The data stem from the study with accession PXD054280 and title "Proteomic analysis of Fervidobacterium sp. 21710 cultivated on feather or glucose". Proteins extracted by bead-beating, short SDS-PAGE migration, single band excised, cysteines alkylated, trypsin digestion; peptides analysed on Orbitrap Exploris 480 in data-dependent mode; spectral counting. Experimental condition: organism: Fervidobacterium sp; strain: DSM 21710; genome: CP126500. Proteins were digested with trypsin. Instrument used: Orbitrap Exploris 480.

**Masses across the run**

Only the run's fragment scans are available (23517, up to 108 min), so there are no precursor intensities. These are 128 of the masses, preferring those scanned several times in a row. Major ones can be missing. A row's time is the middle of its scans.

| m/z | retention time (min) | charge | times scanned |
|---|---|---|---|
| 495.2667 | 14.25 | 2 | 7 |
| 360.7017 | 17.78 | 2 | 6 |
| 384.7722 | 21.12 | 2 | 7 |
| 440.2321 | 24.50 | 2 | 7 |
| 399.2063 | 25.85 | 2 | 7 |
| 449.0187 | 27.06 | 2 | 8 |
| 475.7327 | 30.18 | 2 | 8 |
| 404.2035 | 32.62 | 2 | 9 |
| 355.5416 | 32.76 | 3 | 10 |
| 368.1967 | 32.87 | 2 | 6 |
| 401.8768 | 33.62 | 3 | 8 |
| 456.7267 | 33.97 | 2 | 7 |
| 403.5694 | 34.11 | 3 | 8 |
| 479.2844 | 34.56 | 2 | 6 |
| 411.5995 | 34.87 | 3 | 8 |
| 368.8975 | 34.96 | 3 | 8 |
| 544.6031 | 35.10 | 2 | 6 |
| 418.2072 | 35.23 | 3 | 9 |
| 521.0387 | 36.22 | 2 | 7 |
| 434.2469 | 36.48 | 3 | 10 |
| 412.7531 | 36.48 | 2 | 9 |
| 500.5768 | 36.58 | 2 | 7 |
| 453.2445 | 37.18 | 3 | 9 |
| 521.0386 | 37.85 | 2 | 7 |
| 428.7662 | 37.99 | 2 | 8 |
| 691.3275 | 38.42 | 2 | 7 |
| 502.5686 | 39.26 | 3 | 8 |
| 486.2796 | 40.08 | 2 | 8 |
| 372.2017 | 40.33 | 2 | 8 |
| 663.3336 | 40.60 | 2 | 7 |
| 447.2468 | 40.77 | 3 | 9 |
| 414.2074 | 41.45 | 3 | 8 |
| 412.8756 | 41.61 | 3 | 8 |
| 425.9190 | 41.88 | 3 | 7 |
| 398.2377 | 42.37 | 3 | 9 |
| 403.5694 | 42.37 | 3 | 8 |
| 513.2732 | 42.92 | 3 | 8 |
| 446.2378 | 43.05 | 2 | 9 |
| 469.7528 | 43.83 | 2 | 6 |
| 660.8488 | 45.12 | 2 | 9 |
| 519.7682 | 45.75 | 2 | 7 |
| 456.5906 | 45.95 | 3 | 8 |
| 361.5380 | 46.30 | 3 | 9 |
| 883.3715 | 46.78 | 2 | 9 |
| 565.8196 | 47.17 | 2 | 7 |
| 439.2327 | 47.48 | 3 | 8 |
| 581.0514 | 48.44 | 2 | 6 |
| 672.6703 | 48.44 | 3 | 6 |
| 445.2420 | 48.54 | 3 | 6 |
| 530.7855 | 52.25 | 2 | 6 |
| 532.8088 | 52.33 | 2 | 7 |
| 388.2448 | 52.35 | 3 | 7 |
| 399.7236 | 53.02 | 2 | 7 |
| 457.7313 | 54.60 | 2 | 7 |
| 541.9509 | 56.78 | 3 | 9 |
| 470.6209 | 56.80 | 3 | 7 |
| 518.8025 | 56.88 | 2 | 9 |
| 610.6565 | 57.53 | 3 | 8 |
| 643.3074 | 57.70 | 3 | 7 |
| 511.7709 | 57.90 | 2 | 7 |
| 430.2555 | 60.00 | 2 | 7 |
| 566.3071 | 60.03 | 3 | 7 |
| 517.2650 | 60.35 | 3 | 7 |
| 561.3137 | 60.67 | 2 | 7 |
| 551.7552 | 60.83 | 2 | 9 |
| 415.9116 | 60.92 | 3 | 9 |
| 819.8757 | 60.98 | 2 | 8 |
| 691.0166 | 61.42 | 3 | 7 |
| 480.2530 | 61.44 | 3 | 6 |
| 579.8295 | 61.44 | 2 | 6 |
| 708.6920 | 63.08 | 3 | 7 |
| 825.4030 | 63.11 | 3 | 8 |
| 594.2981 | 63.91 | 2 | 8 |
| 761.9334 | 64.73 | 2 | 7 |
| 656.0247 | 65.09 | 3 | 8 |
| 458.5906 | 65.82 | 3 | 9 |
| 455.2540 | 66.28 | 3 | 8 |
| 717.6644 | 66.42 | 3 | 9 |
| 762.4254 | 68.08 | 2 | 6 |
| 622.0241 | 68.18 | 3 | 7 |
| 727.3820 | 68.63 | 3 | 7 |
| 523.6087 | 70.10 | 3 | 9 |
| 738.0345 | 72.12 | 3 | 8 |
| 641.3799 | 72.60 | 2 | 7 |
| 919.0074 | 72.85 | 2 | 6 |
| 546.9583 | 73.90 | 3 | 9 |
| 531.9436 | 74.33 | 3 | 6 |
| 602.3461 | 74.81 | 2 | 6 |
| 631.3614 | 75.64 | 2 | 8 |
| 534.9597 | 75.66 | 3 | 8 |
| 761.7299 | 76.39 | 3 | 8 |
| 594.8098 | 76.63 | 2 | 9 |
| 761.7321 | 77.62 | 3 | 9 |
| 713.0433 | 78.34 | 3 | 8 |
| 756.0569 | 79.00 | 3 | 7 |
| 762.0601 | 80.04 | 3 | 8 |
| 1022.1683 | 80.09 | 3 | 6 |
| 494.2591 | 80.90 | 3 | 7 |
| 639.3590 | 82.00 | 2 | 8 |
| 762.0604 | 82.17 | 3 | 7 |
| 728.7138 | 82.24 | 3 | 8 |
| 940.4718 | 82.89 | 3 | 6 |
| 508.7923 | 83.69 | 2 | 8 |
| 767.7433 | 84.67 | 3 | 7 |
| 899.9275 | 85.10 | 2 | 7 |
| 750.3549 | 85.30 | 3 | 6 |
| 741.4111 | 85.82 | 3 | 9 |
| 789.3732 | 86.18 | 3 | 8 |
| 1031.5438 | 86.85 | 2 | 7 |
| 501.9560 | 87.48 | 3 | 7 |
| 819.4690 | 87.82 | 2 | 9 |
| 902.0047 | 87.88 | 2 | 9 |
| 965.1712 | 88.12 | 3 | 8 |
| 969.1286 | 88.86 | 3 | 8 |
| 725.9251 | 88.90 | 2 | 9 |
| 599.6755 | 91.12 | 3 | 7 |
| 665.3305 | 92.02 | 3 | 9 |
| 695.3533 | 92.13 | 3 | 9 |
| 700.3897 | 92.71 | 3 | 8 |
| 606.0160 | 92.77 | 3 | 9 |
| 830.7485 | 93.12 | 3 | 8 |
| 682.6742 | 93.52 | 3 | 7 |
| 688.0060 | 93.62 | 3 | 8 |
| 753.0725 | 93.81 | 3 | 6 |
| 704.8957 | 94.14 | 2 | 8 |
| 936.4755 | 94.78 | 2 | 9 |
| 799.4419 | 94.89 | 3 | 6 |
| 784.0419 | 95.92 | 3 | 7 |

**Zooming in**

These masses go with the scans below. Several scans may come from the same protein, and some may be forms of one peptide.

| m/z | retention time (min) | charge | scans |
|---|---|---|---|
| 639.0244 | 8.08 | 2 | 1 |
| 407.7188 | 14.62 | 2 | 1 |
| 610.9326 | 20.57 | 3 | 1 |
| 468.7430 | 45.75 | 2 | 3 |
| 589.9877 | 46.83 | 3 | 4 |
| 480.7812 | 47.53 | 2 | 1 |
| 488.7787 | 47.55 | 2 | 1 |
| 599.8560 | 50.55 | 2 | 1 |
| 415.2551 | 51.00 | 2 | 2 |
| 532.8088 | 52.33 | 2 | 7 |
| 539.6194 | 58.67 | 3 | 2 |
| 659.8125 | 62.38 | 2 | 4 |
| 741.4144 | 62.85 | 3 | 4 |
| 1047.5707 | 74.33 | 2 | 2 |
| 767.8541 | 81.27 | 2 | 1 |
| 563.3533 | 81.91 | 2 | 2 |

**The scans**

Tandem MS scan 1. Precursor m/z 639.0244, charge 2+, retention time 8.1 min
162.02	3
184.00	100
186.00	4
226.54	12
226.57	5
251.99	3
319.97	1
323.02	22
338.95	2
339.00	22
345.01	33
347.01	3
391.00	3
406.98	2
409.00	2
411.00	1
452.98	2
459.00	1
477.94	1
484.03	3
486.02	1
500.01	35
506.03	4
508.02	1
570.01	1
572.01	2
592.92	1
Candidates, best first: none found

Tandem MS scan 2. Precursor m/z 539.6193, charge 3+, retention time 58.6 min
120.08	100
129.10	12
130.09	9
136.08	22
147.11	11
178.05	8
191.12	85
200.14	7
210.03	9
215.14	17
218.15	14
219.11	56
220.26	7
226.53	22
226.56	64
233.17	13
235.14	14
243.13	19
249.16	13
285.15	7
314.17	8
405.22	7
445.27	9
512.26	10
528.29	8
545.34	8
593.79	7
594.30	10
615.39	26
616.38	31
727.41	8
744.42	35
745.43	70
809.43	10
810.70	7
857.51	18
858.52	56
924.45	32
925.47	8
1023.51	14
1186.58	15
Candidates, best first:
  FGIIYVDYNTQKR [strong]
Source protein: Beta-glucosidase (ENT78_10825, A0A7V4KF79, Fervidobacterium pennivorans)
Identified fragments:
  120.08 Imm-F
  924.45 y7+
  136.08 Imm-Y
  1186.58 b10+
  1023.51 y8+
  512.26 y8++
  809.43 y6+
  594.30 y9++ iso1
  593.79 y9++
  405.22 y6++

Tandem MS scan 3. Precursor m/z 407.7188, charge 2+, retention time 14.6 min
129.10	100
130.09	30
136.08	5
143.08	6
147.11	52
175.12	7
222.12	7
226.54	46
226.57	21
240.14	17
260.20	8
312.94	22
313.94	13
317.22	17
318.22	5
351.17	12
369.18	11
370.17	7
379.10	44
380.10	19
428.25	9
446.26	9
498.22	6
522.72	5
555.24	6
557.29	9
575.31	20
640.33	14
Candidates, best first:
  [Gln->pyro-Glu]-QKEEGLK [very strong]
Source protein: Aminomethyltransferase (gcvT, A0A7C4VWW2, Fervidobacterium pennivorans)
Identified fragments:
  129.10 y1-H2O+
  147.11 y1+
  130.09 y1-NH3+
  575.31 y5+
  317.22 y3+
  240.14 b2+
  351.17 b3-H2O+
  369.18 b3+
  446.26 y4+
  557.29 y5-H2O+
  428.25 y4-H2O+
  260.20 y2+
  222.12 b2-H2O+
  498.22 b4+
  555.24 b5+

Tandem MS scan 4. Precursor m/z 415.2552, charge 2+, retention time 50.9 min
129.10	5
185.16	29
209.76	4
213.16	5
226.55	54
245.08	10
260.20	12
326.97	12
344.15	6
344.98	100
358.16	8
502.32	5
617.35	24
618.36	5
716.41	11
Candidates, best first:
  LVDELLK [strong]
Source protein: Beta-glucosidase (ENT78_10825, A0A7V4KF79, Fervidobacterium pennivorans)
Identified fragments:
  185.16 a2+
  617.35 y5+
  260.20 y2+
  716.41 y6+
  358.16 internal DEL
  344.15 internal VDE
  129.10 y1-H2O+
  502.32 y4+
  213.16 b2+

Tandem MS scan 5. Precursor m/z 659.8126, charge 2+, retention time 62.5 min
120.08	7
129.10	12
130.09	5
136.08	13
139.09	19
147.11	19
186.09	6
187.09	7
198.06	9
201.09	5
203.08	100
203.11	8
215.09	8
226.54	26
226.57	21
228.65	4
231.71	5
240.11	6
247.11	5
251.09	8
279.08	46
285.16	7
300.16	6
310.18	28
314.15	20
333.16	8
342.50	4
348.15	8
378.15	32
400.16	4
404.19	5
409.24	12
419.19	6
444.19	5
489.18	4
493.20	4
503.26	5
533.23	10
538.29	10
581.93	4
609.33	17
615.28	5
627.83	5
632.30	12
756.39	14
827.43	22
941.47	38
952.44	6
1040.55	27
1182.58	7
Candidates, best first:
  M[Oxidation]MVNAFAEVYK [weak]
  MM[Oxidation]VNAFAEVYK [weak]
Source protein: Glutamate dehydrogenase (ENU12_06320, A0A7V4FH03, Fervidobacterium pennivorans)
Identified fragments (top candidate):
  279.08 b2+
  941.47 y8+
  378.15 b3+
  310.18 y2+
  1040.55 y9+
  827.43 y7+
  314.15 b3-CH4SO+
  147.11 y1+
  609.33 y5+
  756.39 y6+
  136.08 Imm-Y
  129.10 y1-H2O+
  409.24 y3+
  538.29 y4+
  333.16 internal NAF
  251.09 a2+
  215.09 b2-CH4SO+
  348.15 internal FAE
  285.16 internal VNA
  120.08 Imm-F
  300.16 internal AEV
  186.09 internal NA
  419.19 internal AFAE
  201.09 internal AE
  404.19 internal NAFA
  130.09 y1-NH3+

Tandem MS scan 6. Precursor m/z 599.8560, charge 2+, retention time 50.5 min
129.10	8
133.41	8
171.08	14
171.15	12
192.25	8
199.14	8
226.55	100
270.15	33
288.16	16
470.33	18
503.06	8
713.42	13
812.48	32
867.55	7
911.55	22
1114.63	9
Candidates, best first:
  STVVVNEPILK [strong]
Source protein: NADH-quinone oxidoreductase subunit F (ENL60_01010, A0A832MVR2, Fervidobacterium pennivorans)
Identified fragments:
  270.15 b3-H2O+
  812.48 y7+
  911.55 y8+
  470.33 y4+
  288.16 b3+
  171.08 b2-H2O+
  713.42 y6+
  171.15 internal VV-CO
  129.10 y1-H2O+
  199.14 internal VV

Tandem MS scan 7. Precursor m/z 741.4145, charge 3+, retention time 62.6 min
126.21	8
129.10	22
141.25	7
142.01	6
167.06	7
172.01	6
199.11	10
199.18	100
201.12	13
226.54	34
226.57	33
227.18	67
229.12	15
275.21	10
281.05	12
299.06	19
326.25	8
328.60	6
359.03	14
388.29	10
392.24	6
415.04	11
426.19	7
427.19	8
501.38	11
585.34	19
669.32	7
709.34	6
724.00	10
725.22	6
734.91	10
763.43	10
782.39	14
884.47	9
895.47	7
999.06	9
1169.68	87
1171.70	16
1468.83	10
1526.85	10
Candidates, best first:
  IIVEGANGPTTPEAEEILIKK [strong]
Source protein: Glutamate dehydrogenase (ENU12_06320, A0A7V4FH03, Fervidobacterium pennivorans)
Identified fragments:
  199.18 a2+
  1169.68 y10+
  227.18 b2+
  129.10 y1-H2O+
  585.34 y10++
  229.12 internal VE
  201.12 internal VE-CO
  501.38 y4+
  199.11 internal PT
  763.43 y14++
  275.21 y2+
  1468.83 y13+
  734.91 y13++
  388.29 y3+
  884.47 y17++
  326.25 b3+

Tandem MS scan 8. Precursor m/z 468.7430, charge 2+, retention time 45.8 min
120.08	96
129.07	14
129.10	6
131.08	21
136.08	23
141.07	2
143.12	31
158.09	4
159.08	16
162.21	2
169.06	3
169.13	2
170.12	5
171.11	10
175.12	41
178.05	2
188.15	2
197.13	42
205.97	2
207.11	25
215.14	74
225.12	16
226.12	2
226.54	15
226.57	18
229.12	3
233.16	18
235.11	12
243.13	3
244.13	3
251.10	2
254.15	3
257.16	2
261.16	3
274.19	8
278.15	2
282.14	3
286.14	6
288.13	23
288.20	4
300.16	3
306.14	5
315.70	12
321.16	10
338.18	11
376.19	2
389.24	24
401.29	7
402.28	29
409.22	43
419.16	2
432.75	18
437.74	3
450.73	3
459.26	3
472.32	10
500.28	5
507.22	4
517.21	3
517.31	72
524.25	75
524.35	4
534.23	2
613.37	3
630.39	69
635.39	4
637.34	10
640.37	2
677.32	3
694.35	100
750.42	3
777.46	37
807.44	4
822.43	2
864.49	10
Candidates, best first:
  EIGLDAYR [very strong]
Source protein: Beta-glucosidase (ENT78_10825, A0A7V4KF79, Fervidobacterium pennivorans)
Identified fragments:
  694.35 y6+
  524.25 y4+
  215.14 a2+
  409.22 y3+
  175.12 y1+
  136.08 Imm-Y
  225.12 b2-H2O+
  338.18 y2+
  637.34 y5+
  321.16 y2-NH3+
  286.14 internal GLD
  158.09 y1-NH3+
  807.44 y7+
  507.22 y4-NH3+
  282.14 b3-H2O+
  243.13 b2+
  677.32 y6-NH3+
  300.16 b3+

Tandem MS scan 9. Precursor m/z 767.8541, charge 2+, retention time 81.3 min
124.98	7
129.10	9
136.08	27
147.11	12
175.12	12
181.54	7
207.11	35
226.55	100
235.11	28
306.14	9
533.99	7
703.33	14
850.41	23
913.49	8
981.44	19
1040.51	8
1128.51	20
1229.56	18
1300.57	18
Candidates, best first:
  AYATFMFNELGDR [very strong]
Source protein: Beta-glucosidase (ENT78_10825, A0A7V4KF79, Fervidobacterium pennivorans)
Identified fragments:
  207.11 a2+
  235.11 b2+
  136.08 Imm-Y
  850.41 y7+
  1128.51 y9+
  981.44 y8+
  1229.56 y10+
  703.33 y6+
  175.12 y1+
  306.14 b3+

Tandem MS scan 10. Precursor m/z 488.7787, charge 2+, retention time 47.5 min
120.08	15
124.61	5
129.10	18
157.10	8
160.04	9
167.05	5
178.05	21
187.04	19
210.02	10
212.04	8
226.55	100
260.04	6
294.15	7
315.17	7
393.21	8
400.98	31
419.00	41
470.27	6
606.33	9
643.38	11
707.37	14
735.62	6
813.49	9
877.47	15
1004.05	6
Candidates, best first:
  VGLTNVVM[Oxidation]K [very strong]
Source protein: Beta-glucosidase (ENT78_10825, A0A7V4KF79, Fervidobacterium pennivorans)
Identified fragments:
  129.10 a2+
  877.47 y8+
  707.37 y6+
  643.38 y6-CH4SO+
  606.33 y5+
  157.10 b2+
  393.21 y3+
  315.17 internal TNV
  294.15 y2+

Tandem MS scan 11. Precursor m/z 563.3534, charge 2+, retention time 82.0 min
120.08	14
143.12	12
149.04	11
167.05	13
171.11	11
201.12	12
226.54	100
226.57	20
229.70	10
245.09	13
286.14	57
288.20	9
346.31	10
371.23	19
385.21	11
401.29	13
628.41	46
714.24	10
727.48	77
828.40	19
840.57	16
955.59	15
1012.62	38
Candidates, best first:
  LGDIVQVLIR [very strong]
Source protein: Aminomethyltransferase (gcvT, A0A7C4VWW2, Fervidobacterium pennivorans)
Identified fragments:
  727.48 y6+
  286.14 b3+
  628.41 y5+
  1012.62 y9+
  840.57 y7+
  955.59 y8+
  401.29 y3+
  143.12 a2+
  385.21 internal GDIV
  171.11 b2+
  288.20 y2+

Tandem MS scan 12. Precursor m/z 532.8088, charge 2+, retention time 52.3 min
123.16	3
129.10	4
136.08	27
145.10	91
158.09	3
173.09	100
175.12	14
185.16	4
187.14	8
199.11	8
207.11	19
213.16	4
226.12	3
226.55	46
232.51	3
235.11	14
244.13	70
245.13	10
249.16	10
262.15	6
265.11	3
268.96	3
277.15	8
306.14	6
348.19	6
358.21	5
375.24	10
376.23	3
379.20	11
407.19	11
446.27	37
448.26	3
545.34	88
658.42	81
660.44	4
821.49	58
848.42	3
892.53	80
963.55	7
Candidates, best first:
  TAAYIVAISR [very strong]
Source protein: Glutamate dehydrogenase (ENU12_06320, A0A7V4FH03, Fervidobacterium pennivorans)
Identified fragments:
  173.09 b2+
  145.10 a2+
  545.34 y5+
  658.42 y6+
  892.53 y8+
  244.13 b3+
  821.49 y7+
  446.27 y4+
  136.08 Imm-Y
  207.11 internal AY-CO
  235.11 internal AY
  175.12 y1+
  407.19 b4+
  379.20 a4+
  375.24 y3+
  249.16 internal YI-CO
  277.15 internal YI
  963.55 y9+
  306.14 internal AAY
  348.19 internal AYI
  262.15 y2+
  358.21 y3-NH3+
  185.16 internal IV-CO
  213.16 internal IV
  226.12 b3-H2O+
  158.09 y1-NH3+

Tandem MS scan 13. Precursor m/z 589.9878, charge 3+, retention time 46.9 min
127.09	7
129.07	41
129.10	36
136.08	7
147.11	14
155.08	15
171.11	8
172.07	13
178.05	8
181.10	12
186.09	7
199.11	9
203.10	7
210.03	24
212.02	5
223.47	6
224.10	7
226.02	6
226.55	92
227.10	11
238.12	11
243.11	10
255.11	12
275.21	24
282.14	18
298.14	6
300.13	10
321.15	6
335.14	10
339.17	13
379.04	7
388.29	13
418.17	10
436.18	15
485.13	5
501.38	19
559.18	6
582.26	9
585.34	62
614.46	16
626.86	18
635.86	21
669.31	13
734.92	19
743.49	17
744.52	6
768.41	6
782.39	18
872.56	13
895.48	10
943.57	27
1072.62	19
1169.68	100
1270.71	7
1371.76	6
Against scan 7, this peptide measures about 454.28 Da lighter. Recurring here: that scan's y2+, y3+, y4+, y10+, y10++ and y13++.
Candidates, best first:
  GANGPTTPEAEEILIKK [very strong]
Source protein: Glutamate dehydrogenase (ENU12_06320, A0A7V4FH03, Fervidobacterium pennivorans)
Identified fragments:
  1169.68 y10+
  585.34 y10++
  129.07 b2+
  129.10 y1-H2O+
  275.21 y2+
  635.86 y11++
  734.92 y13++
  501.38 y4+
  1072.62 y9+
  626.86 y11-H2O++
  743.49 y6+
  614.46 y5+
  155.08 internal GP
  147.11 y1+
  172.07 internal NG
  388.29 y3+
  669.31 internal PEAEEI
  181.10 internal PT-H2O
  227.10 internal PE
  243.11 b3+
  300.13 b4+
  199.11 internal PT
  171.11 internal PT-CO
  127.09 internal GP-CO
  186.09 internal AN
  203.10 internal TT
  1371.76 y12+
  298.14 internal PEA

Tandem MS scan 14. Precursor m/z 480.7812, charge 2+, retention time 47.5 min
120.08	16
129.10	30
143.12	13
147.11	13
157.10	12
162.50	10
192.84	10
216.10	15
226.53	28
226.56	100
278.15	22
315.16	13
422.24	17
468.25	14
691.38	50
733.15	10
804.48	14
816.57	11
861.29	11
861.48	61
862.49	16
Against scan 10, this peptide measures about 16.00 Da lighter. The peaks in common include scan 10's b2+. Moved by the same mass: scan 10's y2+ to 278.15, y6+ to 691.38, y8+ to 861.48.
Candidates, best first:
  VGLTNVVMK [very strong]
Source protein: Beta-glucosidase (ENT78_10825, A0A7V4KF79, Fervidobacterium pennivorans)
Identified fragments:
  861.48 y8+
  691.38 y6+
  129.10 a2+
  278.15 y2+
  422.24 y8-H2O++
  216.10 internal TN
  468.25 b5-NH3+
  147.11 y1+
  315.16 internal TNV
  157.10 b2+

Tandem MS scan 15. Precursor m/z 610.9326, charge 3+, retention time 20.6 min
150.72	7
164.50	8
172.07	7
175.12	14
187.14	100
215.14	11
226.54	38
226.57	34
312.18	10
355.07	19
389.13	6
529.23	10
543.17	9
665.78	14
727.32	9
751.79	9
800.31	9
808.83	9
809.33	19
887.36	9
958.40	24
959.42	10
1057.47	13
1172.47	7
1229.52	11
Candidates, best first:
  TLNGDTGDVAC[Carbamidomethyl]DHYHR [very strong]
Source protein: Beta-glucosidase (ENT78_10825, A0A7V4KF79, Fervidobacterium pennivorans)
Identified fragments:
  187.14 a2+
  958.40 y7+
  175.12 y1+
  665.78 y11++
  1057.47 y8+
  215.14 b2+
  1229.52 y10+
  529.23 y8++
  312.18 y2+
  800.31 y14-NH3++
  808.83 y14++
  751.79 b14-NH3++
  727.32 y5+
  887.36 y6+
  1172.47 y9+
  172.07 internal NG
  389.13 internal DTGD

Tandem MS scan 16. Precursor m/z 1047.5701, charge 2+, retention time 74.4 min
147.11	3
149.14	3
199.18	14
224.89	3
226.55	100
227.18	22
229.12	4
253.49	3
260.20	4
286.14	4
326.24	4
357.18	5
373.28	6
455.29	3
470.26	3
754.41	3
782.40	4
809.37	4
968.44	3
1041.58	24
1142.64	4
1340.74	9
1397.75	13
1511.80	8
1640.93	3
Against scan 7, this peptide measures about 128.10 Da lighter. The peaks in common include scan 7's b2+ and b3+. Moved by the same mass: that scan's y2+ to 147.11 (y1+ here), y3+ to 260.20 (y2+ here), y4+ to 373.28 (y3+ here), y10+ to 1041.58 (y9+ here), y13+ to 1340.74 (y12+ here).
Candidates, best first:
  IIVEGANGPTTPEAEEILIK [very strong]
Source protein: Glutamate dehydrogenase (ENU12_06320, A0A7V4FH03, Fervidobacterium pennivorans)
Identified fragments:
  1041.58 y9+
  227.18 b2+
  199.18 a2+
  1397.75 y13+
  1340.74 y12+
  1511.80 y14+
  373.28 y3+
  357.18 internal VEGA
  326.24 b3+
  260.20 y2+
  1142.64 y10+
  229.12 internal VE
  286.14 internal VEG
  455.29 b4+
  754.41 b8+
  147.11 y1+

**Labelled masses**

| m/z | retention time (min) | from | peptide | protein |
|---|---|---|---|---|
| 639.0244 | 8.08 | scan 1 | no label | - |
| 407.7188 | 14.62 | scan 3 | [Gln->pyro-Glu]-QKEEGLK | gcvT |
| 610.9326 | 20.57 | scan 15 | TLNGDTGDVAC[Carbamidomethyl]DHYHR | Beta-glucosidase (A0A7V4KF79) |
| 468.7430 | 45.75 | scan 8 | EIGLDAYR | Beta-glucosidase (A0A7V4KF79) |
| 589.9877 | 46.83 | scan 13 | GANGPTTPEAEEILIKK | Glutamate dehydrogenase (A0A7V4FH03) |
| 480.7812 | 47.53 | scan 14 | VGLTNVVMK | Beta-glucosidase (A0A7V4KF79) |
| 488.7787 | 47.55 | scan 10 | VGLTNVVM[Oxidation]K | Beta-glucosidase (A0A7V4KF79) |
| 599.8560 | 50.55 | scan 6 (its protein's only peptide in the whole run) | STVVVNEPILK | NADH-quinone oxidoreductase subunit F (A0A832MVR2) (rests on one peptide) |
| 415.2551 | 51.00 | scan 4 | LVDELLK | Beta-glucosidase (A0A7V4KF79) |
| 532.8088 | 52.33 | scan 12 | TAAYIVAISR | Glutamate dehydrogenase (A0A7V4FH03) |
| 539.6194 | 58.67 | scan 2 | FGIIYVDYNTQKR | Beta-glucosidase (A0A7V4KF79) |
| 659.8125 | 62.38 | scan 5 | M[Oxidation]MVNAFAEVYK (site uncertain) | Glutamate dehydrogenase (A0A7V4FH03) |
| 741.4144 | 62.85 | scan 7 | IIVEGANGPTTPEAEEILIKK | Glutamate dehydrogenase (A0A7V4FH03) |
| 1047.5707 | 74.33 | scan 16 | IIVEGANGPTTPEAEEILIK | Glutamate dehydrogenase (A0A7V4FH03) |
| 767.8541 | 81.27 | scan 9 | AYATFMFNELGDR | Beta-glucosidase (A0A7V4KF79) |
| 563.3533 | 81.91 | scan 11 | LGDIVQVLIR | gcvT |

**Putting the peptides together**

- Scans 2, 4, 8, 9, 10, 14 and 15: 6 peptides of Beta-glucosidase (ENT78_10825, A0A7V4KF79, Fervidobacterium pennivorans). These scans cover residues 46-61, 71-78, 104-110, 145-157, 217-225 and 411-423 of its 438 residues.
- Scans 3 and 11: 2 peptides of Aminomethyltransferase (gcvT, A0A7C4VWW2, Fervidobacterium pennivorans). These scans cover residues 339-345 and 399-408 of its 430 residues.
- Scans 5, 7, 12, 13 and 16: 5 peptides of Glutamate dehydrogenase (ENU12_06320, A0A7V4FH03, Fervidobacterium pennivorans). These scans cover residues 321-341, 384-394 and 405-414 of its 427 residues.